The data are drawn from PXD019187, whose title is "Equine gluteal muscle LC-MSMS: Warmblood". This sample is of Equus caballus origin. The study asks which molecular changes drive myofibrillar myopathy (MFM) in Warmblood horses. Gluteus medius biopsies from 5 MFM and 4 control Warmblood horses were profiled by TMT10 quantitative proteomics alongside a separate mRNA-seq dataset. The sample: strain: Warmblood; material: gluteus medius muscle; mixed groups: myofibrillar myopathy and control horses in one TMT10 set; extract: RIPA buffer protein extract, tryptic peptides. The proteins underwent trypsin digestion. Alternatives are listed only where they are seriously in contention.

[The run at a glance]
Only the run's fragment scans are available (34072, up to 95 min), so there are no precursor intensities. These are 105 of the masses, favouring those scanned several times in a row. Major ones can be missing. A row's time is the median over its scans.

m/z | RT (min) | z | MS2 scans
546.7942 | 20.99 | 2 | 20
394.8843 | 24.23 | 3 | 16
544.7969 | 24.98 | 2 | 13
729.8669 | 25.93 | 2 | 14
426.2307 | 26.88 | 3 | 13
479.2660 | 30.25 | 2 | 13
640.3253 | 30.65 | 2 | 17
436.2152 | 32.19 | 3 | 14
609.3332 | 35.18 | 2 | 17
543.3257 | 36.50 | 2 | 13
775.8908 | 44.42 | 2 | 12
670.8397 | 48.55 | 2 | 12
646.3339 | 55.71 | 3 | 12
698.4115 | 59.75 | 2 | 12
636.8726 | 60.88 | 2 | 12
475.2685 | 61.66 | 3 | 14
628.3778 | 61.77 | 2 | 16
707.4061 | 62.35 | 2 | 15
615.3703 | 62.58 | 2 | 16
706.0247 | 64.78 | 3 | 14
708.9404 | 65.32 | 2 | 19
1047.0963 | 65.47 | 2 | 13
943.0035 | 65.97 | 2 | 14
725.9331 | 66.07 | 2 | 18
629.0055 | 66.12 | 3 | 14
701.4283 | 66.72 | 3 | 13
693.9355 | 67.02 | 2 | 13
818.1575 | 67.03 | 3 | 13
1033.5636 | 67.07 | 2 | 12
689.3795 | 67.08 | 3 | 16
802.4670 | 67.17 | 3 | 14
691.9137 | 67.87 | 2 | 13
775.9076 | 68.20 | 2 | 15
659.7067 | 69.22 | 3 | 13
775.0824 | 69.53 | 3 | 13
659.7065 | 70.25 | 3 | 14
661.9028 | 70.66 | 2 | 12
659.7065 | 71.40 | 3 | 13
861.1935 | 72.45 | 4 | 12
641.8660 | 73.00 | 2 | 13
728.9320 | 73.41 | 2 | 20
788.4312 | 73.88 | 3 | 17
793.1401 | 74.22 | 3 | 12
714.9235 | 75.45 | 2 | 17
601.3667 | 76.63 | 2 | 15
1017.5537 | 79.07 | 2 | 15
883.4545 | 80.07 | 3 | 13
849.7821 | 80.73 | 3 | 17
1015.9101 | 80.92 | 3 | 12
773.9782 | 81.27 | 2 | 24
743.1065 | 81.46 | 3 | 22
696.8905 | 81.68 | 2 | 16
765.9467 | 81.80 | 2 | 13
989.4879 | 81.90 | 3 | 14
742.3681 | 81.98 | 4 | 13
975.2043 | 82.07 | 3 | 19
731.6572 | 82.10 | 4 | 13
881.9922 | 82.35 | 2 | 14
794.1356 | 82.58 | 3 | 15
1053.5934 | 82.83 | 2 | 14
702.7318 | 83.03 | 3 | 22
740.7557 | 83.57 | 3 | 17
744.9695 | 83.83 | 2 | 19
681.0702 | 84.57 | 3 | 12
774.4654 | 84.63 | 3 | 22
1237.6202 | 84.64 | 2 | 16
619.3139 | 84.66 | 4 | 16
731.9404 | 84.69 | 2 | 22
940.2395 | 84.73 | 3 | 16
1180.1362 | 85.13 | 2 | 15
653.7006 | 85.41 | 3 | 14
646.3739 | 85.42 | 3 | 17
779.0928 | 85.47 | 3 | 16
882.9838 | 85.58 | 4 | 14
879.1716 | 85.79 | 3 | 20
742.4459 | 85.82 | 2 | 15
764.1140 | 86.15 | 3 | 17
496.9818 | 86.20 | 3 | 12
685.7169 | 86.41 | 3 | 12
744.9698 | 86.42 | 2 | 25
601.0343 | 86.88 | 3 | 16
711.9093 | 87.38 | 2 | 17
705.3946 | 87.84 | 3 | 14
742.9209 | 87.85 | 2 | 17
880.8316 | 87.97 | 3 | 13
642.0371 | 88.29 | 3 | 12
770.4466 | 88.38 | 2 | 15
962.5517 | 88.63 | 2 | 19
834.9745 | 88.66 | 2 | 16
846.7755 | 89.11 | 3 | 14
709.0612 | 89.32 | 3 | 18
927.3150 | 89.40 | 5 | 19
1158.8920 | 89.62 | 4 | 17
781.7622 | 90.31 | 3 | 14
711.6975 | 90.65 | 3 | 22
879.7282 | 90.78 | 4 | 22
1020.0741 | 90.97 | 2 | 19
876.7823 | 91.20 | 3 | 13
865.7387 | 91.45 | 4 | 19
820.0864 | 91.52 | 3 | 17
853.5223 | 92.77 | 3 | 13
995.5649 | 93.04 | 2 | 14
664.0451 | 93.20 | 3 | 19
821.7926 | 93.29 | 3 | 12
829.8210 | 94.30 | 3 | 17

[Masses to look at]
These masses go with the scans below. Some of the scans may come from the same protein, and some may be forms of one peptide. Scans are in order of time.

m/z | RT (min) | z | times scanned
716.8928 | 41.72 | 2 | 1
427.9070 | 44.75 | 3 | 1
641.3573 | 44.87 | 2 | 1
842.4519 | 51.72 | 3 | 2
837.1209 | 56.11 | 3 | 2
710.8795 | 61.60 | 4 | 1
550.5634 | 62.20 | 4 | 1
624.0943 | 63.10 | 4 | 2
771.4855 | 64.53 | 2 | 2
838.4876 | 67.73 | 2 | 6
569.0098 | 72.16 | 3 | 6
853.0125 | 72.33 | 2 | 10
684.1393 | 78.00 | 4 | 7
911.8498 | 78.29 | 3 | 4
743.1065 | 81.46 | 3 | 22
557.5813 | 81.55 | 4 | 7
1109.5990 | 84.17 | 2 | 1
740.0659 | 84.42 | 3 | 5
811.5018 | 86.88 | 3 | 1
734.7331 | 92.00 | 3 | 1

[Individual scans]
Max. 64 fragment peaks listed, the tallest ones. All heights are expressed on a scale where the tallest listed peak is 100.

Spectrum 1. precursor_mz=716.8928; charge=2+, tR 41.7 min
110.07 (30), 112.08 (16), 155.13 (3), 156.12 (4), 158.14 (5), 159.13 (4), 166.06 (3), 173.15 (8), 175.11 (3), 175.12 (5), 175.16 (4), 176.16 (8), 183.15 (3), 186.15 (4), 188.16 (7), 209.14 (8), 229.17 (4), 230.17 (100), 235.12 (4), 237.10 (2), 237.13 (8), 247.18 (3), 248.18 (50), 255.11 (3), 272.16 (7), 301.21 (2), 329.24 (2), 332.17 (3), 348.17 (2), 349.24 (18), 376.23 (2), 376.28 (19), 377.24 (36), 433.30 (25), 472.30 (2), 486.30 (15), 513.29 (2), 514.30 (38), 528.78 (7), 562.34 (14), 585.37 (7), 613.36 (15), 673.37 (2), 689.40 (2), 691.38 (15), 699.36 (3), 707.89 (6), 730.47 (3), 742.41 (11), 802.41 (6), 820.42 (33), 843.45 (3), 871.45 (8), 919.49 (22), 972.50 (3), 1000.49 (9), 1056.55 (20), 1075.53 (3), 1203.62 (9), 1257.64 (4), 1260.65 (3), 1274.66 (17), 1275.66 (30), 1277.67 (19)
Peak labels: y1 +K[TMT6plex] at 376.28 | y2 +G at 433.30 | y3 +E at 562.34 | y4 +E at 691.38 | y5 +E at 820.42 | y6 +V at 919.49 | y7 +H at 1056.55 | y7++ at 528.78 | b1 +[TMT6plex]-F at 377.24 | b2 +H at 514.30 | b3 +V at 613.36 | b4 +E at 742.41 | b5 +E at 871.45 | b6 +E at 1000.49 | y4-H2O at 673.37 | y5-H2O at 802.41 | a1 at 349.24 | a2 at 486.30 | a3 at 585.37 | a5 at 843.45 | a6 at 972.50 | precursor-H2O++ at 707.89 | internal-HV-CO at 209.14 | internal-HV at 237.13 | imm(H) at 110.07 | tag ion at 230.17
Proposed peptide: [TMT6plex]-FHVEEEGK[TMT6plex] (very strong, 99%)
Protein: Phosphoglycerate kinase 1 (PGK1, P00559) (or a close relative)

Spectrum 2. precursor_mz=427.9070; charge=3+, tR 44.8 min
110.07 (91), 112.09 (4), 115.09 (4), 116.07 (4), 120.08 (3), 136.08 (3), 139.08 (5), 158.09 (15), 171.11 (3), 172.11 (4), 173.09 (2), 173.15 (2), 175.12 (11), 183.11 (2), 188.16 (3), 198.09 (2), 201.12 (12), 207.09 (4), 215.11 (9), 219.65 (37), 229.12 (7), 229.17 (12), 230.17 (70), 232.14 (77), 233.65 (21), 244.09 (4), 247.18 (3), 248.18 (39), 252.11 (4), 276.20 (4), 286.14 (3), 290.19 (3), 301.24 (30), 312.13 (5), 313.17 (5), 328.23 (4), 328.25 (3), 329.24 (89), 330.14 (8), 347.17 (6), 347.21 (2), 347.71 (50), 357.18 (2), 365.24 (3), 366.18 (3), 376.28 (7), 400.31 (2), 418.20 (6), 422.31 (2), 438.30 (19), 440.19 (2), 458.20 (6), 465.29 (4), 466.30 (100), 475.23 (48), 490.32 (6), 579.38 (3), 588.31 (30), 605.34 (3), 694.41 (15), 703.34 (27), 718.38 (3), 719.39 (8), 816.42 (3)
Peak labels: y1 +R at 175.12 | y2 +G at 232.14 | y3 +D at 347.17 | y4 +A at 418.20 | y5 +G at 475.23 | y6 +I at 588.31 | y7 +D at 703.34 | y8 +I at 816.42 | b1 +[TMT6plex]-V at 329.24 | b2 +H at 466.30 | b2++ at 233.65 | b3 +I at 579.38 | b3++ at 290.19 | b4 +D at 694.41 | b4++ at 347.71 | y1-NH3 at 158.09 | y2-NH3 at 215.11 | y3-NH3 at 330.14 | y5-NH3 at 458.20 | a1 at 301.24 | a2 at 438.30 | internal-IG at 171.11 | internal-ID-CO at 201.12 | internal-ID at 229.12 | internal-GAD at 244.09 | internal-DIG at 286.14 | internal-DIGA at 357.18 | internal-HID at 366.18 | imm(H) at 110.07 | imm(R-NH3) at 112.09 | tag ion at 230.17
Proposed peptide: [TMT6plex]-VHIDIGADGR (very strong, 99%)
Protein: Heterogeneous nuclear ribonucleoprotein H3 (HNRNPH3, F7BZZ0)

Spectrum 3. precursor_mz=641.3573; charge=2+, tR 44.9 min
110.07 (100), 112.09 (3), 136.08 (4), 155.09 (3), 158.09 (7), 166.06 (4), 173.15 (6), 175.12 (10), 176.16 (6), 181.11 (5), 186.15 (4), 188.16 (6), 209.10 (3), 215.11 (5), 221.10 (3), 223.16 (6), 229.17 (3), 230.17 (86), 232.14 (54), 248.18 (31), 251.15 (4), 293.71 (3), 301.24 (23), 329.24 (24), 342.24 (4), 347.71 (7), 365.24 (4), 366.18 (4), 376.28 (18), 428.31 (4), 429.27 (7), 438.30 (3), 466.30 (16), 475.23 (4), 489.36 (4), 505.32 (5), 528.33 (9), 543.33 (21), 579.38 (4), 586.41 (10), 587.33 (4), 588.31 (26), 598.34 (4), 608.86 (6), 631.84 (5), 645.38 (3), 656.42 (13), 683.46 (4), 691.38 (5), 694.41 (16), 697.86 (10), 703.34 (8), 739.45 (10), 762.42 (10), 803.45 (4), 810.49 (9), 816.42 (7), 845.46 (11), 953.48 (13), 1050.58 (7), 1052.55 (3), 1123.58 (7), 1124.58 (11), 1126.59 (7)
The same neutral mass as scan 2, in a different charge state and at about the same time. Recurring here: scan 2's b3, b4, y1, y2, y5, y6, y7 and y8.
Peak labels: y1 +R at 175.12 | y2 +G at 232.14 | y5 +GAD at 475.23 | y6 +I at 588.31 | y7 +D at 703.34 | y8 +I at 816.42 | y9 +H at 953.48 | b1 +[TMT6plex]-V at 329.24 | b2 +H at 466.30 | b3 +I at 579.38 | b4 +D at 694.41 | b8 at 1050.58 | y1-NH3 at 158.09 | y2-NH3 at 215.11 | a1 at 301.24 | a2 at 438.30 | internal-HI-CO at 223.16 | internal-HI at 251.15 | internal-HID at 366.18 | imm(H) at 110.07 | imm(R-NH3) at 112.09 | tag ion at 230.17
Proposed peptide: [TMT6plex]-VHIDIGADGR (very strong, 99%)
Protein: Heterogeneous nuclear ribonucleoprotein H3 (HNRNPH3, F7BZZ0)

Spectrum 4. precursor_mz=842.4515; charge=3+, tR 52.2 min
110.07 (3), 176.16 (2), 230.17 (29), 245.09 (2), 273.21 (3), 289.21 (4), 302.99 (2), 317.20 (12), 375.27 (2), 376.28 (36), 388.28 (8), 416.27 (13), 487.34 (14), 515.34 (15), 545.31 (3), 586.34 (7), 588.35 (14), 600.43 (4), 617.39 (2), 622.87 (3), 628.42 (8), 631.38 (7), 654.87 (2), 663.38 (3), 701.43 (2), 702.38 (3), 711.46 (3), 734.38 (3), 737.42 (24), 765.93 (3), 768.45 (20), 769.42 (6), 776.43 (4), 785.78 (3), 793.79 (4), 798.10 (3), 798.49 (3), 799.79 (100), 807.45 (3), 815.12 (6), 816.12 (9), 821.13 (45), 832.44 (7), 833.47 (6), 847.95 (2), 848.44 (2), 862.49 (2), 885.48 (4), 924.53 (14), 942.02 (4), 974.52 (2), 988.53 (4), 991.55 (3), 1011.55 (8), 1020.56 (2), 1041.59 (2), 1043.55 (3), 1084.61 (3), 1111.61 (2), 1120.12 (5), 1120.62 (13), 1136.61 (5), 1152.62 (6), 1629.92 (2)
Peak labels: y1 +K[TMT6plex] at 376.28 | y3 +PD at 588.35 | y5 +PM[Oxidation] at 832.44 | y7 +GV at 988.53 | b1 +[TMT6plex]-S at 317.20 | b2 +V at 416.27 | b3 +V at 515.34 | b4 +L at 628.42 | b6 +M[Oxidation]S at 862.49 | b10++ at 663.38 | b12++ +PD at 769.42 | y5-CH4SO at 768.45 | y7-CH4SO at 924.53 | y9-CH4SO at 1136.61 | b5-CH4SO at 711.46 | b6-CH4SO at 798.49 | b10-NH3++ at 654.87 | b14-CH4SO at 1629.92 | a1 at 289.21 | a2 at 388.28 | a3 at 487.34 | a4 at 600.43 | precursor-CH4SO+++ at 821.13 | imm(H) at 110.07 | tag ion at 230.17
Proposed peptide: [TMT6plex]-SVVLM[Oxidation]SHLGRPDGVPM[Oxidation]PDK[TMT6plex] (very strong, 99%)
Protein: a variant or close relative of Phosphoglycerate kinase 1 (PGK1, P00559)

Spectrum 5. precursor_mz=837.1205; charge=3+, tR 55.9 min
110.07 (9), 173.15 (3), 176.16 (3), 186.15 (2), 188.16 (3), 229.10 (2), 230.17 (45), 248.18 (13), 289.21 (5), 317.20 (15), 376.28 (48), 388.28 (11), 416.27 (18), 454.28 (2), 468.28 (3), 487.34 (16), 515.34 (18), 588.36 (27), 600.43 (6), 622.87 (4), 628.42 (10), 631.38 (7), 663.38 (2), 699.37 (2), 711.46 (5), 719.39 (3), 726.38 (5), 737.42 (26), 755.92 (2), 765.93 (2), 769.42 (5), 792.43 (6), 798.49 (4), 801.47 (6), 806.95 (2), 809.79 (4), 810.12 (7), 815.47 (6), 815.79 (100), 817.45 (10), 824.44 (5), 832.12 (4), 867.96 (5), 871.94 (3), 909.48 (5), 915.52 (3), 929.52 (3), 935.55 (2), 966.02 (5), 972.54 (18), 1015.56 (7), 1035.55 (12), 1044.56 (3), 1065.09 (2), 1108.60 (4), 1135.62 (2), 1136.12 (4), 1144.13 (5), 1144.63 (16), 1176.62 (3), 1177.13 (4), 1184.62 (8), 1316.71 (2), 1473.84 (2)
Relative to scan 4, this peptide measures about 15.99 Da lighter. Shared peaks include scan 4's b1, b2, b3, b4, b10++, b12++, y1 and y3. Shifted by that mass: that scan's y7 to 972.54.
Peak labels: y1 +K[TMT6plex] at 376.28 | y3 +PD at 588.36 | y4 +M at 719.39 | y6 +VP at 915.52 | y7 +G at 972.54 | y9 +PD at 1184.62 | y11++ +GR at 699.37 | y12++ +L at 755.92 | y13++ +H at 824.44 | y14++ +S at 867.96 | b1 +[TMT6plex]-S at 317.20 | b2 +V at 416.27 | b3 +V at 515.34 | b4 +L at 628.42 | b10++ at 663.38 | b12++ +PD at 769.42 | b5-CH4SO at 711.46 | b6-CH4SO at 798.49 | b7-CH4SO at 935.55 | b12-CH4SO at 1473.84 | a1 at 289.21 | a2 at 388.28 | a3 at 487.34 | a4 at 600.43 | precursor-CH4SO+++ at 815.79 | imm(H) at 110.07 | tag ion at 230.17
Proposed peptide: [TMT6plex]-SVVLM[Oxidation]SHLGRPDGVPMPDK[TMT6plex] (strong, 85%); or [TMT6plex]-SVVLM[Oxidation]SHLGRPDVGPMPDK[TMT6plex] (very weak, 15%)
Protein: a variant or close relative of Phosphoglycerate kinase 1 (PGK1, P00559)

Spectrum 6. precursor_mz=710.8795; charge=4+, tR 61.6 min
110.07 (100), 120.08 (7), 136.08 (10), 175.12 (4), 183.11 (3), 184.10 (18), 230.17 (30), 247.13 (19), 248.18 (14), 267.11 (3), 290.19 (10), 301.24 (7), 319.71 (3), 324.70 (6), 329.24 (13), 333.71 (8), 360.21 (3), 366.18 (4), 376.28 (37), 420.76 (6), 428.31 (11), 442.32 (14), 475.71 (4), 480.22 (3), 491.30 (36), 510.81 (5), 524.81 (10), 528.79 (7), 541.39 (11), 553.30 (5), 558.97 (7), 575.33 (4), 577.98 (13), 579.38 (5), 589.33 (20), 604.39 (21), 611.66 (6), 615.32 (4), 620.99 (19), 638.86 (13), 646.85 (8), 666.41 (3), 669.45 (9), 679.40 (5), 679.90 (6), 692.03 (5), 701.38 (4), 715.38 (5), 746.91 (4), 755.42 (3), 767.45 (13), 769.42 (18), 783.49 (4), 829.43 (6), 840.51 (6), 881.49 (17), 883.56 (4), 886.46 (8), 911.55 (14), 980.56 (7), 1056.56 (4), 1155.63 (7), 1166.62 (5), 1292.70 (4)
Peak labels: y1 +K[TMT6plex] at 376.28 | y2 +D at 491.30 | y3 +I at 604.39 | y4 +Y at 767.45 | y5 +N at 881.49 | y6 +V at 980.56 | y8 +GE at 1166.62 | b1 +[TMT6plex]-V at 329.24 | b2 +V at 428.31 | b3 +L at 541.39 | b4 +Q at 669.45 | b5 +N at 783.49 | b6 +G at 840.51 | b7 +A at 911.55 | b8++ +H at 524.81 | b9++ +E at 589.33 | b10++ +V at 638.86 | b12++ +FN at 769.42 | b13+++ +H at 558.97 | b14+++ +G at 577.98 | b15+++ +E at 620.99 | b17+++ +VN at 692.03 | b13-NH3++ at 829.43 | a1 at 301.24 | a7 at 883.56 | internal-HE at 267.11 | internal-HEV at 366.18 | imm(H) at 110.07 | imm(F) at 120.08 | imm(Y) at 136.08 | tag ion at 230.17
Proposed peptide: [TMT6plex]-VVLQNGAHEVFNHGEVNYIDK[TMT6plex] (very strong, 99%)
Protein: Quinone oxidoreductase (CRYZ, F6WB51)

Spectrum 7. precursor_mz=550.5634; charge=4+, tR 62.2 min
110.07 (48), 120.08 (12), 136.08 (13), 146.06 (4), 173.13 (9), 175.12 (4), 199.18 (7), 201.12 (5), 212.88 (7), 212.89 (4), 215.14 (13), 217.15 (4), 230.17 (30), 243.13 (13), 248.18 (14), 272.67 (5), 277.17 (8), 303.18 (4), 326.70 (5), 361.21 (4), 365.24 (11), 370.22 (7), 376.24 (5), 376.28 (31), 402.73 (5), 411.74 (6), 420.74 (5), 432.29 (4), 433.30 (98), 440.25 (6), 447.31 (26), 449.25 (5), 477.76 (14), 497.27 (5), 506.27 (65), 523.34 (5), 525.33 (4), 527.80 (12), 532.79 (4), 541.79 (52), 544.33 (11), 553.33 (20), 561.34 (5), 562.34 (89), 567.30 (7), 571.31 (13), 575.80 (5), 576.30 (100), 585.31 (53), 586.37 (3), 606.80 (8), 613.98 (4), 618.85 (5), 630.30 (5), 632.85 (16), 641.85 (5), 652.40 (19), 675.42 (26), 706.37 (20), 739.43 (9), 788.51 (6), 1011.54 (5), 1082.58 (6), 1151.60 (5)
Peak labels: y1 +K[TMT6plex] at 376.28 | y2 +G at 433.30 | y2++ at 217.15 | y3 +E at 562.34 | y4 +L at 675.42 | y5 +L at 788.51 | b3 +[TMT6plex]-VSH at 553.33 | b3++ at 277.17 | b4 +V at 652.40 | b4++ at 326.70 | b5 +S at 739.43 | b5++ at 370.22 | b6++ +T at 420.74 | b7++ +G at 449.25 | b8++ +G at 477.76 | b9 +G at 1011.54 | b9++ at 506.27 | b10 +A at 1082.58 | b10++ at 541.79 | b11++ +S at 585.31 | b12++ +L at 641.85 | b13++ +E at 706.37 | y3-H2O at 544.33 | y3-H2O++ at 272.67 | b5-H2O++ at 361.21 | b6-H2O++ at 411.74 | b7-H2O++ at 440.25 | b9-H2O++ at 497.27 | b10-H2O++ at 532.79 | b11-H2O at 1151.60 | b11-H2O++ at 576.30 | b12-H2O++ at 632.85 | a3 at 525.33 | internal-SL-CO at 173.13 | internal-SL at 201.12 | internal-LE-CO at 215.14 | internal-LE at 243.13 | imm(H) at 110.07 | tag ion at 230.17
Proposed peptide: [TMT6plex]-VSHVSTGGGASLELLEGK[TMT6plex] (very strong, 99%)
Protein: Phosphoglycerate kinase 1 (PGK1, P00559) (or a close relative)

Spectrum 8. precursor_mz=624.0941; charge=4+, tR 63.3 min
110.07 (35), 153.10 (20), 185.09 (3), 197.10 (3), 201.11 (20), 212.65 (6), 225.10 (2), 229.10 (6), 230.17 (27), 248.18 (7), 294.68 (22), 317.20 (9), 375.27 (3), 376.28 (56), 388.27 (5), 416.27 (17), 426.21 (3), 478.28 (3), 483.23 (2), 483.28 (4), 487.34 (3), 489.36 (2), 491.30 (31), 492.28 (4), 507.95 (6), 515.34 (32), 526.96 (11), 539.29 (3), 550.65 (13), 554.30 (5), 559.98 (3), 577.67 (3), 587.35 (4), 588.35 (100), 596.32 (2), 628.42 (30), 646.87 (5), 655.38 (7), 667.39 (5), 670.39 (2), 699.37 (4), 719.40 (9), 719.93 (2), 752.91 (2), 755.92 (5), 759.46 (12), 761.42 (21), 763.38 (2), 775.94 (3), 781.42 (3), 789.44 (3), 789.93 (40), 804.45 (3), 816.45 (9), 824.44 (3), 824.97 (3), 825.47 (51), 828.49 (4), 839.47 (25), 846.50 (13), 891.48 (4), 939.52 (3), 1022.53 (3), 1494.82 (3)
Relative to scan 5, this peptide measures about 15.99 Da lighter. Shared peaks include scan 5's b3, b4, y1, y3, y4, y11++, y12++ and y13++. Shifted by that mass, divided by the ion's charge: that scan's b10++ to 655.38, b12++ to 761.42.
Peak labels: y1 +K[TMT6plex] at 376.28 | y2 +D at 491.30 | y3 +P at 588.35 | y3++ at 294.68 | y4 +M at 719.40 | y5 +P at 816.45 | y11++ at 699.37 | y12++ +L at 755.92 | y13++ +H at 824.44 | b1 +[TMT6plex]-S at 317.20 | b2 +V at 416.27 | b3 +V at 515.34 | b4 +L at 628.42 | b5 +M at 759.46 | b6 +S at 846.50 | b7++ +H at 492.28 | b10++ +LGR at 655.38 | b12++ +PD at 761.42 | b12+++ at 507.95 | b13++ +G at 789.93 | b13+++ at 526.96 | b14++ +V at 839.47 | b14+++ at 559.98 | b6-H2O at 828.49 | b7-H2O++ at 483.28 | b10-NH3++ at 646.87 | b12-NH3++ at 752.91 | b13-NH3++ at 781.42 | a2 at 388.27 | a3 at 487.34 | internal-SH-CO at 197.10 | internal-PM-CO at 201.11 | internal-SH at 225.10 | internal-PM at 229.10 | internal-GRPD at 426.21 | imm(H) at 110.07 | tag ion at 230.17
Proposed peptide: [TMT6plex]-SVVLMSHLGRPDGVPMPDK[TMT6plex] (strong, 95%)
Protein: a variant or close relative of Phosphoglycerate kinase 1 (PGK1, P00559)

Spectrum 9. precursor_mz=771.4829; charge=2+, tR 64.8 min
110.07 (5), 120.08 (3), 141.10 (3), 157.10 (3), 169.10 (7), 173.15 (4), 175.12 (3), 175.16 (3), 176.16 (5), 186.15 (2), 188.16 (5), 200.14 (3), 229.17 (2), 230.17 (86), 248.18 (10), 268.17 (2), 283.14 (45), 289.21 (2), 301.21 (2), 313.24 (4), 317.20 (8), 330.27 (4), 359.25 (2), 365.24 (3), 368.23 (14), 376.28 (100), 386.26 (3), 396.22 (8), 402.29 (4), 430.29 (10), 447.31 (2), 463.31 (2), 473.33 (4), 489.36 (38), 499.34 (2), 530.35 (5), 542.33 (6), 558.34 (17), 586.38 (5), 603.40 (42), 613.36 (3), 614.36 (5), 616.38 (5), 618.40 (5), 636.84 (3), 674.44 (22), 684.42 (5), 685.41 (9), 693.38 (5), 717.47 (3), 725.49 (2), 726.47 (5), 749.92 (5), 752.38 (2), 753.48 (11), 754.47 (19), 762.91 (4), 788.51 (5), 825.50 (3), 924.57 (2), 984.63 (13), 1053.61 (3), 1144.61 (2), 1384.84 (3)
Peak labels: y1 +K[TMT6plex] at 376.28 | y2 +L at 489.36 | y3 +E at 618.40 | y4 +V at 717.47 | y5 +A at 788.51 | y7 +PV at 984.63 | b1 +[TMT6plex]-S at 317.20 | b2 +L at 430.29 | b3 +Q at 558.34 | b5 +PV at 754.47 | b6 +A at 825.50 | b7 +V at 924.57 | b8 +E at 1053.61 | y1-NH3 at 359.25 | a1 at 289.21 | a2 at 402.29 | a3 at 530.35 | a5 at 726.47 | internal-PVA at 268.17 | internal-QPVA at 396.22 | tag ion at 230.17
Proposed peptide: [TMT6plex]-SLQPVAVELK[TMT6plex] (very strong, 99%)
Protein: Phosphoglycerate kinase 1 (PGK1, P00559)

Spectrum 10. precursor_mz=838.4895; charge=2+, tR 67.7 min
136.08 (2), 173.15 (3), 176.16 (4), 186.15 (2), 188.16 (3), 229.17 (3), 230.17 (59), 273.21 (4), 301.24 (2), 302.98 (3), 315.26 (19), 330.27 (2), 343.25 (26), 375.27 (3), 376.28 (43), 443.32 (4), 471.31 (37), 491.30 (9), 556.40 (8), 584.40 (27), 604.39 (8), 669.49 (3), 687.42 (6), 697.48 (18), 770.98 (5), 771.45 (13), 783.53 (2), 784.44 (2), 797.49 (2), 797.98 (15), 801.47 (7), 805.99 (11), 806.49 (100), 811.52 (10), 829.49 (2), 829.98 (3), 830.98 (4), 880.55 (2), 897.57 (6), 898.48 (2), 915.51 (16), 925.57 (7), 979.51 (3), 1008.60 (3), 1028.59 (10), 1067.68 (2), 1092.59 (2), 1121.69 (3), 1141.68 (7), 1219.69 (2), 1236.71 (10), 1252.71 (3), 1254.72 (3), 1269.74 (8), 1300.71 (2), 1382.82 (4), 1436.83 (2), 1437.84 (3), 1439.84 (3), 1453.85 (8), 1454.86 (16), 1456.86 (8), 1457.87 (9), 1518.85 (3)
Peak labels: y1 +K[TMT6plex] at 376.28 | y2 +D at 491.30 | y3 +L at 604.39 | y6 +NNM[Oxidation] at 979.51 | y7 +I at 1092.59 | b1 +[TMT6plex]-I at 343.25 | b2 +Q at 471.31 | b3 +L at 584.40 | b4 +I at 697.48 | b5 +N at 811.52 | b6 +N at 925.57 | b9 +M[Oxidation]LD at 1300.71 | y4-CH4SO at 687.42 | y5-CH4SO at 801.47 | y6-CH4SO at 915.51 | y7-CH4SO at 1028.59 | y8-CH4SO at 1141.68 | y9-CH4SO at 1269.74 | b7-CH4SO at 1008.60 | b8-CH4SO at 1121.69 | b9-CH4SO at 1236.71 | a1 at 315.26 | a2 at 443.32 | a3 at 556.40 | a4 at 669.49 | a5 at 783.53 | a6 at 897.57 | precursor-CH4SO++ at 806.49 | precursor-H2O++ at 829.49 | precursor-NH3++ at 829.98 | tag ion at 230.17
Proposed peptide: [TMT6plex]-IQLINNM[Oxidation]LDK[TMT6plex] (very strong, 99%)
Protein: Phosphoglycerate kinase 1 (PGK1, P00559)

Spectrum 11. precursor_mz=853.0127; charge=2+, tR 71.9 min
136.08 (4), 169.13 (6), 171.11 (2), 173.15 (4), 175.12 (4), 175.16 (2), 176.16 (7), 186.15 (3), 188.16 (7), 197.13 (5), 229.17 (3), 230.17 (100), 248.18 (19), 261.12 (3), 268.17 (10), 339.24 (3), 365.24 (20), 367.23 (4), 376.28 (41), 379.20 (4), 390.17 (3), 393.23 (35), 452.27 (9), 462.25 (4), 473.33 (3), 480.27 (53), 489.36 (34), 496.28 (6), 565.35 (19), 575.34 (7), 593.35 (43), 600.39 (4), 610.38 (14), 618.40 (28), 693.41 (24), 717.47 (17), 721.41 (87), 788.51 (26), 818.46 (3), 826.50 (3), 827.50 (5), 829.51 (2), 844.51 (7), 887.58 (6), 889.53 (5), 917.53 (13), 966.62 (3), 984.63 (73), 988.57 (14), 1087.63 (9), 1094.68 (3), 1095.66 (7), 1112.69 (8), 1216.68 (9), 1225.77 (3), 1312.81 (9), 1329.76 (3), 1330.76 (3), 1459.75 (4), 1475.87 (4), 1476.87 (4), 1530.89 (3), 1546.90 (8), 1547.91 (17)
Relative to scan 9, the neutral mass is about 163.06 Da heavier. Recurring here: scan 9's y1, y2, y3, y4, y5 and y7. Moved by the same mass: that scan's b1 to 480.27 (b2 here), b2 to 593.35 (b3 here), b3 to 721.41 (b4 here), b5 to 917.53 (b6 here), b6 to 988.57 (b7 here).
Peak labels: y1 +K[TMT6plex] at 376.28 | y2 +L at 489.36 | y3 +E at 618.40 | y4 +V at 717.47 | y5 +A at 788.51 | y6 +V at 887.58 | y7 +P at 984.63 | y8 +Q at 1112.69 | y9 +L at 1225.77 | y10 +S at 1312.81 | b1 +[TMT6plex]-Y at 393.23 | b2 +S at 480.27 | b3 +L at 593.35 | b4 +Q at 721.41 | b5 +P at 818.46 | b6 +V at 917.53 | b7 +A at 988.57 | b8 +V at 1087.63 | b9 +E at 1216.68 | b10 +L at 1329.76 | y3-H2O at 600.39 | y7-H2O at 966.62 | y8-H2O at 1094.68 | y8-NH3 at 1095.66 | b2-H2O at 462.25 | b3-H2O at 575.34 | a1 at 365.24 | a2 at 452.27 | a3 at 565.35 | a4 at 693.41 | a6 at 889.53 | precursor-NH3++ at 844.51 | internal-PV-CO at 169.13 | internal-VA at 171.11 | internal-PV at 197.13 | internal-PVA at 268.17 | internal-PVAV at 367.23 | internal-PVAVE at 496.28 | imm(Y) at 136.08 | tag ion at 230.17 | b10 iso1 at 1330.76
Proposed peptide: [TMT6plex]-YSLQPVAVELK[TMT6plex] (very strong, 99%)
Protein: Phosphoglycerate kinase 1 (PGK1, P00559)

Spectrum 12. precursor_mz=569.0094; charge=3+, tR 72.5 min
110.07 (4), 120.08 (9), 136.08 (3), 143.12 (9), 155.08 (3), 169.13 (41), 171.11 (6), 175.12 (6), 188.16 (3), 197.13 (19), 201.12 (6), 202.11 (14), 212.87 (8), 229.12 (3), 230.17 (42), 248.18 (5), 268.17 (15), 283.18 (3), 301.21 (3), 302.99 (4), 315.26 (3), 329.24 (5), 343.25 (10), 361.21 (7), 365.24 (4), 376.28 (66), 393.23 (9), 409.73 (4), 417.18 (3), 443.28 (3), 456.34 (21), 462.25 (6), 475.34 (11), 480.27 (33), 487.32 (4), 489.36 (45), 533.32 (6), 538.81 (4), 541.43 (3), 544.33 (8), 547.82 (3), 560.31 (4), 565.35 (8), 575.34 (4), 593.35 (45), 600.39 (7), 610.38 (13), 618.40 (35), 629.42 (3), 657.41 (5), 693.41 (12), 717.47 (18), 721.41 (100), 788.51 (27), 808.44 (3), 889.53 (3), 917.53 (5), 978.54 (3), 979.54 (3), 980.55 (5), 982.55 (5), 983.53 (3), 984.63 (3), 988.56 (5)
The same neutral mass as scan 11, at another charge. Recurring here: scan 11's b6, b7, y1, y2, y3, y4, y5 and y7.
Peak labels: y1 +K[TMT6plex] at 376.28 | y2 +L at 489.36 | y3 +E at 618.40 | y4 +V at 717.47 | y5 +A at 788.51 | y7 +PV at 984.63 | b1 +[TMT6plex]-Y at 393.23 | b2 +S at 480.27 | b3 +L at 593.35 | b4 +Q at 721.41 | b6 +PV at 917.53 | b7 +A at 988.56 | y3-H2O at 600.39 | b2-H2O at 462.25 | b3-H2O at 575.34 | a1 at 365.24 | a3 at 565.35 | a4 at 693.41 | a6 at 889.53 | internal-VA-CO at 143.12 | internal-PV-CO at 169.13 | internal-VA at 171.11 | internal-PV at 197.13 | internal-SL at 201.12 | internal-VE at 229.12 | internal-PVA at 268.17 | imm(Y) at 136.08 | tag ion at 230.17
Proposed peptide: [TMT6plex]-YSLQPVAVELK[TMT6plex] (very strong, 99%)
Protein: Phosphoglycerate kinase 1 (PGK1, P00559)

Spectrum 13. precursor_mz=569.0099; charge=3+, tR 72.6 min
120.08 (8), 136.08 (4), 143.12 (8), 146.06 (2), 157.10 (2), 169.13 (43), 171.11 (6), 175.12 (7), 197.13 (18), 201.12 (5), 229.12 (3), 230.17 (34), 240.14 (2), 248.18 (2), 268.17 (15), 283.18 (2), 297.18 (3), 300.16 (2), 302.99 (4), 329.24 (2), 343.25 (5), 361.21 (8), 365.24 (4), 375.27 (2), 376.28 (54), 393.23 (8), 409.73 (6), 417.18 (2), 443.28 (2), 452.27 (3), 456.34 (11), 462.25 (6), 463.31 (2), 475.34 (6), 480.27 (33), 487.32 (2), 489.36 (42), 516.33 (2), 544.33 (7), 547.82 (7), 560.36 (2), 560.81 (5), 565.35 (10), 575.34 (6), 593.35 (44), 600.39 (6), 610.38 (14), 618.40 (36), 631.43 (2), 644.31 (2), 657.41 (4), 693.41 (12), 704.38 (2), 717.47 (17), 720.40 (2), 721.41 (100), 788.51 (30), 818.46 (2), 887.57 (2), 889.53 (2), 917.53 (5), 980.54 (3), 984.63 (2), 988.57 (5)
Same precursor as scan 12 and at about the same time. The peaks in common include that scan's b6, b7, y1, y2, y3, y4, y5 and y7.
Peak labels: y1 +K[TMT6plex] at 376.28 | y2 +L at 489.36 | y3 +E at 618.40 | y4 +V at 717.47 | y5 +A at 788.51 | y6 +V at 887.57 | y7 +P at 984.63 | b1 +[TMT6plex]-Y at 393.23 | b2 +S at 480.27 | b3 +L at 593.35 | b4 +Q at 721.41 | b5 +P at 818.46 | b6 +V at 917.53 | b7 +A at 988.57 | y3-H2O at 600.39 | b2-H2O at 462.25 | b3-H2O at 575.34 | b4-NH3 at 704.38 | a1 at 365.24 | a2 at 452.27 | a3 at 565.35 | a4 at 693.41 | a6 at 889.53 | internal-VA-CO at 143.12 | internal-PV-CO at 169.13 | internal-VA at 171.11 | internal-PV at 197.13 | internal-SL at 201.12 | internal-VE at 229.12 | internal-PVA at 268.17 | internal-AVE at 300.16 | imm(Y) at 136.08 | tag ion at 230.17
Proposed peptide: [TMT6plex]-YSLQPVAVELK[TMT6plex] (very strong, 99%)
Protein: Phosphoglycerate kinase 1 (PGK1, P00559)

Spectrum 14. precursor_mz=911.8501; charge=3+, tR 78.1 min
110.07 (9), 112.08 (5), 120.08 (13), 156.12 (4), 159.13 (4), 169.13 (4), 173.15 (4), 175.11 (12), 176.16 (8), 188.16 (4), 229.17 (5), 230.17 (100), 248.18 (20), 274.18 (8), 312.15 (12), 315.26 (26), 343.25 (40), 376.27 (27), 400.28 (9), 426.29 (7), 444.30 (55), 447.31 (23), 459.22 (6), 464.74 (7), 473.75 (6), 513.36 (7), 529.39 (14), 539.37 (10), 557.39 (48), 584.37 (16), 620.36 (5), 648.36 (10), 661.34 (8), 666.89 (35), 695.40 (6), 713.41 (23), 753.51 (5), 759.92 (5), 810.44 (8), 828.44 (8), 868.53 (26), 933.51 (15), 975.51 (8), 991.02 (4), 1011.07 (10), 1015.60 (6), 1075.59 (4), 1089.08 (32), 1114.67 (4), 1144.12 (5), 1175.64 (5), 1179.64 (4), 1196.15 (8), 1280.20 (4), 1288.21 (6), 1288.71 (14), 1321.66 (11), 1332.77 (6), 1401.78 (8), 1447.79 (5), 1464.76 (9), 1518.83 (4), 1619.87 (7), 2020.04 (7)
Peak labels: y1 +K[TMT6plex] at 376.27 | y2 +A at 447.31 | y3 +H at 584.37 | y4 +E at 713.41 | y5 +D at 828.44 | y6 +F at 975.51 | y7 +K[TMT6plex] at 1332.77 | y7++ at 666.89 | y8 +D at 1447.79 | y9 +A at 1518.83 | y9++ at 759.92 | y10 +T at 1619.87 | y10++ at 810.44 | y12++ +FV at 933.51 | y13++ +D at 991.02 | y15++ +PV at 1089.08 | y17++ +TL at 1196.15 | b1 +[TMT6plex]-I at 343.25 | b2 +T at 444.30 | b3 +L at 557.39 | b5 +PV at 753.51 | b6 +D at 868.53 | b7 +F at 1015.60 | b8 +V at 1114.67 | b11 +TAD at 1401.78 | b14++ +K[TMT6plex]FD at 1011.07 | b15++ +E at 1075.59 | b16++ +H at 1144.12 | b17++ +A at 1179.64 | y4-H2O at 695.40 | b2-H2O at 426.29 | b3-H2O at 539.37 | a1 at 315.26 | a3 at 529.39 | internal-PVD at 312.15 | internal-PVDF at 459.22 | internal-DK[TMT6plex]F at 620.36 | imm(H) at 110.07 | imm(F) at 120.08 | tag ion at 230.17
Proposed peptide: [TMT6plex]-ITLPVDFVTADK[TMT6plex]FDEHAK[TMT6plex] (very strong, 99%)
Protein: a variant or close relative of Phosphoglycerate kinase 1 (PGK1, P00559)

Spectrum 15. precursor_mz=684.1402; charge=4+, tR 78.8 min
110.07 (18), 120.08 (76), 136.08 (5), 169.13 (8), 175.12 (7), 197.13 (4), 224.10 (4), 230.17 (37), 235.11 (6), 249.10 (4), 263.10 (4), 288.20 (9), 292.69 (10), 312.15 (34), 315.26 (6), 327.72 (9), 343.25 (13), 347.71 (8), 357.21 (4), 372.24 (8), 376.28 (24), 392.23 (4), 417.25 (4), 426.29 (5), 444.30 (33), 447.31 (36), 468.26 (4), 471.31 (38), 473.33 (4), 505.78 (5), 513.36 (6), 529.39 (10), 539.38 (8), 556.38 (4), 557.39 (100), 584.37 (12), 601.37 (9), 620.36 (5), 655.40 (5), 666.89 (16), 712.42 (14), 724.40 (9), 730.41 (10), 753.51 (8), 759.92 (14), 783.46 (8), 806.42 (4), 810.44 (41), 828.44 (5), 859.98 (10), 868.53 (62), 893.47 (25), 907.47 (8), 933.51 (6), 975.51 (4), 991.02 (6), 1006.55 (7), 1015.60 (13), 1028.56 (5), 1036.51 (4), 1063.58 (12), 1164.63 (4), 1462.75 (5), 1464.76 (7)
The same neutral mass as scan 14, in a different charge state. Shared peaks include scan 14's y3, y5, y6, y7++, y9++, y10++, y12++ and y13++.
Peak labels: y1 +K[TMT6plex] at 376.28 | y2 +A at 447.31 | y3 +H at 584.37 | y3++ at 292.69 | y4++ +E at 357.21 | y5 +D at 828.44 | y6 +F at 975.51 | y7++ +K[TMT6plex] at 666.89 | y8++ +D at 724.40 | y9++ +A at 759.92 | y10++ +T at 810.44 | y11++ +V at 859.98 | y12++ +F at 933.51 | y13++ +D at 991.02 | b1 +[TMT6plex]-I at 343.25 | b2 +T at 444.30 | b3 +L at 557.39 | b5 +PV at 753.51 | b6 +D at 868.53 | b7 +F at 1015.60 | b2-H2O at 426.29 | b3-H2O at 539.38 | a1 at 315.26 | a3 at 529.39 | internal-PV-CO at 169.13 | internal-PV at 197.13 | internal-DF-CO at 235.11 | internal-DF at 263.10 | internal-PVD at 312.15 | internal-DK[TMT6plex]F at 620.36 | imm(H) at 110.07 | imm(F) at 120.08 | tag ion at 230.17
Proposed peptide: [TMT6plex]-ITLPVDFVTADK[TMT6plex]FDEHAK[TMT6plex] (very strong, 99%)
Protein: a variant or close relative of Phosphoglycerate kinase 1 (PGK1, P00559)

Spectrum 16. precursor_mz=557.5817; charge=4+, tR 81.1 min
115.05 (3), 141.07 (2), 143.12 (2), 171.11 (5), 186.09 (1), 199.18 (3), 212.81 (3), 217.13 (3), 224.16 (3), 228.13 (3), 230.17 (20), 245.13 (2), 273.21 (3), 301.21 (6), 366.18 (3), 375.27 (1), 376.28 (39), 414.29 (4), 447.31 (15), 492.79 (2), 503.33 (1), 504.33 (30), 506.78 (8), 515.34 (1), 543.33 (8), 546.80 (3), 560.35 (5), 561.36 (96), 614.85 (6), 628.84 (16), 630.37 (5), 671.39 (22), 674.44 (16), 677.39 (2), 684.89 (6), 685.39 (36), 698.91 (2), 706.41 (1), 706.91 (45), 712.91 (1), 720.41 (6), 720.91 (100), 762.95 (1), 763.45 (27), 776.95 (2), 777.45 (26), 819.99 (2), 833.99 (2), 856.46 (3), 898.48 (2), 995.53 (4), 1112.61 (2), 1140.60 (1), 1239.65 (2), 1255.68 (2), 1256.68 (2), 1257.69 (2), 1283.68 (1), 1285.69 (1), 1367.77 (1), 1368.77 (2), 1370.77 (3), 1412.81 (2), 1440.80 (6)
Peak labels: y1 +K[TMT6plex] at 376.28 | y2 +A at 447.31 | y2++ at 224.16 | y3 +G at 504.33 | y4 +G at 561.36 | y5 +L at 674.44 | b1 +[TMT6plex]-A at 301.21 | b2 +L at 414.29 | b3 +E at 543.33 | b4 +S at 630.37 | b6 +PE at 856.46 | b7++ +R at 506.78 | b9 +PF at 1256.68 | b9++ at 628.84 | b10++ +L at 685.39 | b11 +A at 1440.80 | b11++ at 720.91 | b12++ +I at 777.45 | b13++ +L at 833.99 | b7-NH3 at 995.53 | b8-NH3++ at 546.80 | b9-NH3 at 1239.65 | a1 at 273.21 | a3 at 515.34 | a11 at 1412.81 | internal-GG at 115.05 | internal-LG-CO at 143.12 | internal-LG at 171.11 | internal-GGA at 186.09 | internal-PF-CO at 217.13 | internal-LGG at 228.13 | internal-PF at 245.13 | tag ion at 230.17 | b9 iso1 at 1257.69
Proposed peptide: [TMT6plex]-ALESPERPFLAILGGAK[TMT6plex] (very strong, 99%)
Protein: Phosphoglycerate kinase 1 (PGK1, P00559)

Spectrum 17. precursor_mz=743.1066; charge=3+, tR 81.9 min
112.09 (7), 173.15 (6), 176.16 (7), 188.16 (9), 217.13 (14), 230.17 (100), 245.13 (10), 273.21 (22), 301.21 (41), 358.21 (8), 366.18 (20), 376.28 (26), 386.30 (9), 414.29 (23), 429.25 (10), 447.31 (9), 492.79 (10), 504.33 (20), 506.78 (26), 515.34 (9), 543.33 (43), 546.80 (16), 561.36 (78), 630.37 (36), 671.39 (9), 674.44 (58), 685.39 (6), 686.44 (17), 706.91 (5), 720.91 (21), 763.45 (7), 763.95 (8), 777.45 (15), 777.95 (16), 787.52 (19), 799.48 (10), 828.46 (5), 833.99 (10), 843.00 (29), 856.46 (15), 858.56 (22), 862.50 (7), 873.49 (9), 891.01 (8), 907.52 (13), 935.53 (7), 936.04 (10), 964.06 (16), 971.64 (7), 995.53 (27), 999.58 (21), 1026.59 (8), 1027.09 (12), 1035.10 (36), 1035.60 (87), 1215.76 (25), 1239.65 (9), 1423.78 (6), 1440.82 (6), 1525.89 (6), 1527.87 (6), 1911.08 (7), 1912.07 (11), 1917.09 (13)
Same neutral mass as scan 16, in a different charge state. The peaks in common include that scan's b11++, b12++, b13++, y1, y2, y3, y4 and y5.
Peak labels: y1 +K[TMT6plex] at 376.28 | y2 +A at 447.31 | y3 +G at 504.33 | y4 +G at 561.36 | y5 +L at 674.44 | y6 +I at 787.52 | y7 +A at 858.56 | y8 +L at 971.64 | y10 +PF at 1215.76 | y11++ +R at 686.44 | y13++ +PE at 799.48 | y14++ +S at 843.00 | y15++ +E at 907.52 | y16++ +L at 964.06 | b1 +[TMT6plex]-A at 301.21 | b2 +L at 414.29 | b3 +E at 543.33 | b4 +S at 630.37 | b6 +PE at 856.46 | b7++ +R at 506.78 | b10++ +PFL at 685.39 | b11 +A at 1440.82 | b11++ at 720.91 | b12++ +I at 777.45 | b13++ +L at 833.99 | b14++ +G at 862.50 | b15++ +G at 891.01 | b7-NH3 at 995.53 | b8-NH3++ at 546.80 | b9-NH3 at 1239.65 | b11-NH3 at 1423.78 | a1 at 273.21 | a2 at 386.30 | a3 at 515.34 | a6 at 828.46 | internal-PF-CO at 217.13 | internal-PF at 245.13 | internal-PFL at 358.21 | internal-PFLA at 429.25 | imm(R-NH3) at 112.09 | tag ion at 230.17 | b12++ iso1 at 777.95
Proposed peptide: [TMT6plex]-ALESPERPFLAILGGAK[TMT6plex] (very strong, 99%)
Protein: Phosphoglycerate kinase 1 (PGK1, P00559)

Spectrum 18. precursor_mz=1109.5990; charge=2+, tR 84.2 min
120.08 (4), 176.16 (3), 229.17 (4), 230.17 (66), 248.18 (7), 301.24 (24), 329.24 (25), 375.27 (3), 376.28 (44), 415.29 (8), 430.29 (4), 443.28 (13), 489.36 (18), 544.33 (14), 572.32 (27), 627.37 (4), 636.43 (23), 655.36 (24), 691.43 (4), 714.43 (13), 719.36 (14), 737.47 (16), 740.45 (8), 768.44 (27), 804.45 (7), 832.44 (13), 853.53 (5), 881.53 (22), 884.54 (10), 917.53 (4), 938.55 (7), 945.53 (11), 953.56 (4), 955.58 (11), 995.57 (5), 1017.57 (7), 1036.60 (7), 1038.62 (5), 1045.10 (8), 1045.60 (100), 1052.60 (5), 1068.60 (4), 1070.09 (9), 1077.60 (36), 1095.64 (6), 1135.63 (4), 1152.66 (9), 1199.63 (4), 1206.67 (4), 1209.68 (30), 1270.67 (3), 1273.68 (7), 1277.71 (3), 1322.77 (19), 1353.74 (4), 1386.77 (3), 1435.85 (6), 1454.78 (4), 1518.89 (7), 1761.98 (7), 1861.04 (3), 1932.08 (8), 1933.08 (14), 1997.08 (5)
Peak labels: y1 +K[TMT6plex] at 376.28 | y2 +L at 489.36 | y3 +F at 636.43 | y4 +T at 737.47 | y5 +F at 884.54 | y6 +A at 955.58 | y10 at 1273.68 | y11 +I at 1386.77 | b1 +[TMT6plex]-V at 329.24 | b2 +N at 443.28 | b3 +E at 572.32 | b4 +M[Oxidation] at 719.36 | b5 +I at 832.44 | b6 +I at 945.53 | y6-NH3 at 938.55 | y7-CH4SO at 1038.62 | y8-CH4SO at 1095.64 | y9-CH4SO at 1152.66 | y9-NH3 at 1199.63 | y10-CH4SO at 1209.68 | y11-CH4SO at 1322.77 | y12-CH4SO at 1435.85 | b4-CH4SO at 655.36 | b5-CH4SO at 768.44 | b6-CH4SO at 881.53 | b8-CH4SO at 995.57 | b9-CH4SO at 1052.60 | b11-CH4SO at 1270.67 | a1 at 301.24 | a2 at 415.29 | a3 at 544.33 | a5 at 804.45 | a6 at 917.53 | precursor-CH4SO++ at 1077.60 | imm(F) at 120.08 | tag ion at 230.17
Proposed peptide: [TMT6plex]-VNEM[Oxidation]IIGGGM[Oxidation]AFTFLK[TMT6plex] (very strong, 99%)
Protein: Phosphoglycerate kinase 1 (PGK1, P00559)

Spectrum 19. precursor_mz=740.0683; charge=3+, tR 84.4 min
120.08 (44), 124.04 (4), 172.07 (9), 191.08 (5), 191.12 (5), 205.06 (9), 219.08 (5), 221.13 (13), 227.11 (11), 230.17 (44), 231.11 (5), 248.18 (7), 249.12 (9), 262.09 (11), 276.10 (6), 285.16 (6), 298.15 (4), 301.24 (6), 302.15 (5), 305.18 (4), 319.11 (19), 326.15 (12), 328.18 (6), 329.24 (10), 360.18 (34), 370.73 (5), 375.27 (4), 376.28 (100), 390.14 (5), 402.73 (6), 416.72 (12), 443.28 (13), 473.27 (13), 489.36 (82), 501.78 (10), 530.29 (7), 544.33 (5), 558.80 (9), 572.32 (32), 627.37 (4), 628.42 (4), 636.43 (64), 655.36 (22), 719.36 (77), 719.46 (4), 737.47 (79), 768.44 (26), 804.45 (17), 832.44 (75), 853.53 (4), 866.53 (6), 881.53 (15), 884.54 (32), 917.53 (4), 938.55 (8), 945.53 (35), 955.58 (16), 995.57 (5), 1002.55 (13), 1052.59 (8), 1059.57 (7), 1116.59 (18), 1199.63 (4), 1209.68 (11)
The same neutral mass as scan 18, in a different charge state and at about the same time. The peaks in common include that scan's b5, b6, y1, y2, y3, y4, y5 and y6.
Peak labels: y1 +K[TMT6plex] at 376.28 | y2 +L at 489.36 | y3 +F at 636.43 | y4 +T at 737.47 | y5 +F at 884.54 | y6 +A at 955.58 | b1 +[TMT6plex]-V at 329.24 | b2 +N at 443.28 | b3 +E at 572.32 | b4 +M[Oxidation] at 719.36 | b5 +I at 832.44 | b6 +I at 945.53 | b7 +G at 1002.55 | b8 +G at 1059.57 | b9 +G at 1116.59 | y4-H2O at 719.46 | y5-H2O at 866.53 | y6-NH3 at 938.55 | y9-NH3 at 1199.63 | y10-CH4SO at 1209.68 | b4-CH4SO at 655.36 | b5-CH4SO at 768.44 | b6-CH4SO at 881.53 | b8-CH4SO at 995.57 | b9-CH4SO at 1052.59 | a1 at 301.24 | a3 at 544.33 | a5 at 804.45 | a6 at 917.53 | internal-GGG at 172.07 | internal-M[Oxidation]A-CO at 191.08 | internal-GM[Oxidation] at 205.06 | internal-M[Oxidation]A at 219.08 | internal-FT-CO at 221.13 | internal-FT-H2O at 231.11 | internal-FT at 249.12 | internal-GGM[Oxidation] at 262.09 | internal-GM[Oxidation]A at 276.10 | internal-IGGG at 285.16 | internal-GGGM[Oxidation] at 319.11 | imm(F) at 120.08 | tag ion at 230.17
Proposed peptide: [TMT6plex]-VNEM[Oxidation]IIGGGM[Oxidation]AFTFLK[TMT6plex] (very strong, 99%)
Protein: Phosphoglycerate kinase 1 (PGK1, P00559)

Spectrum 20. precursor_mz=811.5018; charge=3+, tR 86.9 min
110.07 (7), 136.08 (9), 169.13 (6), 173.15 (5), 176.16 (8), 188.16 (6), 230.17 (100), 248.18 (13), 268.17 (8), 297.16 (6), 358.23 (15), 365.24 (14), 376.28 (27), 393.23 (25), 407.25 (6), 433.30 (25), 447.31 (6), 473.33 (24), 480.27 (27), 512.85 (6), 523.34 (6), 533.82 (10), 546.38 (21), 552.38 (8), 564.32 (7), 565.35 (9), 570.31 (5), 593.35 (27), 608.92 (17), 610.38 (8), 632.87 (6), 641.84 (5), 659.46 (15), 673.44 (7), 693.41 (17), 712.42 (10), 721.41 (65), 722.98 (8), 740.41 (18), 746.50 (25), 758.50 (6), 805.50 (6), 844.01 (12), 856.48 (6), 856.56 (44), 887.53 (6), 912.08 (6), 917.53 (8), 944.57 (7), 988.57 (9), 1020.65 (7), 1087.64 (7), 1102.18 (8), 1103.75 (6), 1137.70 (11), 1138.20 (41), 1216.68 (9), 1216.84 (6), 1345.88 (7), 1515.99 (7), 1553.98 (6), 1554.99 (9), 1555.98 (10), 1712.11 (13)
Relative to scan 11, this peptide measures about 727.47 Da heavier. The peaks in common include scan 11's b2, b3, b4, b6, b7, b8, b9 and y1. Shifted by that mass: that scan's y2 to 1216.84 (y7 here), y3 to 1345.88 (y8 here), y5 to 1515.99 (y10 here), y7 to 1712.11 (y12 here).
Peak labels: y1 +K[TMT6plex] at 376.28 | y2 +G at 433.30 | y3 +L at 546.38 | y4 +L at 659.46 | y5 +S at 746.50 | y6 +K[TMT6plex] at 1103.75 | y6++ at 552.38 | y7 +L at 1216.84 | y7++ at 608.92 | y8 +E at 1345.88 | y8++ at 673.44 | y9++ +V at 722.98 | y10 +A at 1515.99 | y10++ at 758.50 | y12 +PV at 1712.11 | y12++ at 856.56 | y15++ +SLQ at 1020.65 | b1 +[TMT6plex]-Y at 393.23 | b2 +S at 480.27 | b3 +L at 593.35 | b4 +Q at 721.41 | b6 +PV at 917.53 | b7 +A at 988.57 | b8 +V at 1087.64 | b9 +E at 1216.68 | b11++ +LK[TMT6plex] at 844.01 | b12++ +S at 887.53 | y13-NH3++ at 912.08 | a1 at 365.24 | a3 at 565.35 | a4 at 693.41 | precursor-H2O+++ at 805.50 | internal-PVA at 268.17 | imm(Y) at 136.08 | tag ion at 230.17
Proposed peptide: [TMT6plex]-YSLQPVAVELK[TMT6plex]SLLGK[TMT6plex] (very strong, 99%)
Protein: Phosphoglycerate kinase 1 (PGK1, P00559)

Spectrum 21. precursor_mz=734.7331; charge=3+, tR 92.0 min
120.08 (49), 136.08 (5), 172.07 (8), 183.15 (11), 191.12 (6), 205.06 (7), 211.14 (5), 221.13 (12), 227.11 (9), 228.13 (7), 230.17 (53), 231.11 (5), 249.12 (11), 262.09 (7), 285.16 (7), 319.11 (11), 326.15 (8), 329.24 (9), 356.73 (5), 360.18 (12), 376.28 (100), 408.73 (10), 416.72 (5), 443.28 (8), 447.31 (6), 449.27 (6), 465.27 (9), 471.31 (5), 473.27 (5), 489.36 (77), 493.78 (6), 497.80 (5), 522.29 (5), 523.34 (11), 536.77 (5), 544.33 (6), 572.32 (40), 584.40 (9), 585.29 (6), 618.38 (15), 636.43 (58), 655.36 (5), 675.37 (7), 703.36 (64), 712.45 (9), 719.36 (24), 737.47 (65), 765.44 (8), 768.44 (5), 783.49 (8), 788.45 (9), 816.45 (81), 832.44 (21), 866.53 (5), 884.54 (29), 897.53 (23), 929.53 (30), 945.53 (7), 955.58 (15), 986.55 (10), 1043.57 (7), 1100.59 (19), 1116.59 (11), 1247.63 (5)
Relative to scan 19, the neutral mass is about 16.01 Da lighter. The peaks in common include that scan's b2, b3, y1, y2, y3, y4, y5 and y6. Moved by the same mass: that scan's b4 to 703.36, b5 to 816.45, b6 to 929.53, b7 to 986.55, b8 to 1043.57.
Peak labels: y1 +K[TMT6plex] at 376.28 | y2 +L at 489.36 | y3 +F at 636.43 | y4 +T at 737.47 | y5 +F at 884.54 | y6 +A at 955.58 | b1 +[TMT6plex]-V at 329.24 | b2 +N at 443.28 | b3 +E at 572.32 | b4 +M at 703.36 | b5 +I at 816.45 | b6 +I at 929.53 | b7 +G at 986.55 | b8 +G at 1043.57 | b9 +G at 1100.59 | b10 +M[Oxidation] at 1247.63 | y5-H2O at 866.53 | a3 at 544.33 | a4 at 675.37 | a5 at 788.45 | internal-GGG at 172.07 | internal-GM[Oxidation] at 205.06 | internal-FT-CO at 221.13 | internal-IGG at 228.13 | internal-FT-H2O at 231.11 | internal-FT at 249.12 | internal-GGM[Oxidation] at 262.09 | internal-IGGG at 285.16 | internal-GGGM[Oxidation] at 319.11 | imm(F) at 120.08 | tag ion at 230.17
Proposed peptide: [TMT6plex]-VNEMIIGGGM[Oxidation]AFTFLK[TMT6plex] (very strong, 99%)
Protein: Phosphoglycerate kinase 1 (PGK1, P00559)

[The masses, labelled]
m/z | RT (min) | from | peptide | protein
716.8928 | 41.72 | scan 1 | [TMT6plex]-FHVEEEGK[TMT6plex] | PGK1 (or a close relative)
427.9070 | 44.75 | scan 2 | [TMT6plex]-VHIDIGADGR | HNRNPH3
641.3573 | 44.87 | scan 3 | [TMT6plex]-VHIDIGADGR | HNRNPH3
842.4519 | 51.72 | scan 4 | [TMT6plex]-SVVLM[Oxidation]SHLGRPDGVPM[Oxidation]PDK[TMT6plex] | a variant or close relative of PGK1
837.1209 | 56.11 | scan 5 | [TMT6plex]-SVVLM[Oxidation]SHLGRPDGVPMPDK[TMT6plex] | a variant or close relative of PGK1
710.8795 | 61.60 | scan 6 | [TMT6plex]-VVLQNGAHEVFNHGEVNYIDK[TMT6plex] | CRYZ
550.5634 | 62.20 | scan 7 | [TMT6plex]-VSHVSTGGGASLELLEGK[TMT6plex] | PGK1 (or a close relative)
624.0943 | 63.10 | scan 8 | [TMT6plex]-SVVLMSHLGRPDGVPMPDK[TMT6plex] | a variant or close relative of PGK1
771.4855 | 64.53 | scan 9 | [TMT6plex]-SLQPVAVELK[TMT6plex] | PGK1
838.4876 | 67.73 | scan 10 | [TMT6plex]-IQLINNM[Oxidation]LDK[TMT6plex] | PGK1
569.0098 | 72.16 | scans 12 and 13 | [TMT6plex]-YSLQPVAVELK[TMT6plex] | PGK1
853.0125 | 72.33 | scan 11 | [TMT6plex]-YSLQPVAVELK[TMT6plex] | PGK1
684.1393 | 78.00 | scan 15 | [TMT6plex]-ITLPVDFVTADK[TMT6plex]FDEHAK[TMT6plex] | a variant or close relative of PGK1
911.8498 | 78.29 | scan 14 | [TMT6plex]-ITLPVDFVTADK[TMT6plex]FDEHAK[TMT6plex] | a variant or close relative of PGK1
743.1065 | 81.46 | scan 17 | [TMT6plex]-ALESPERPFLAILGGAK[TMT6plex] | PGK1
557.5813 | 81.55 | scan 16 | [TMT6plex]-ALESPERPFLAILGGAK[TMT6plex] | PGK1
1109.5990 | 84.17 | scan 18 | [TMT6plex]-VNEM[Oxidation]IIGGGM[Oxidation]AFTFLK[TMT6plex] | PGK1
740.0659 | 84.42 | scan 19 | [TMT6plex]-VNEM[Oxidation]IIGGGM[Oxidation]AFTFLK[TMT6plex] | PGK1
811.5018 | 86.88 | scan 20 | [TMT6plex]-YSLQPVAVELK[TMT6plex]SLLGK[TMT6plex] | PGK1
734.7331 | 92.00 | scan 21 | [TMT6plex]-VNEMIIGGGM[Oxidation]AFTFLK[TMT6plex] | PGK1

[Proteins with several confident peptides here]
- Scans 1, 4, 5, 7, 8, 9, 10, 11, 12, 13, 14, 15, 16, 17, 18, 19, 20 and 21: 10 peptides of Phosphoglycerate kinase 1 (PGK1, P00559) or of its close relatives.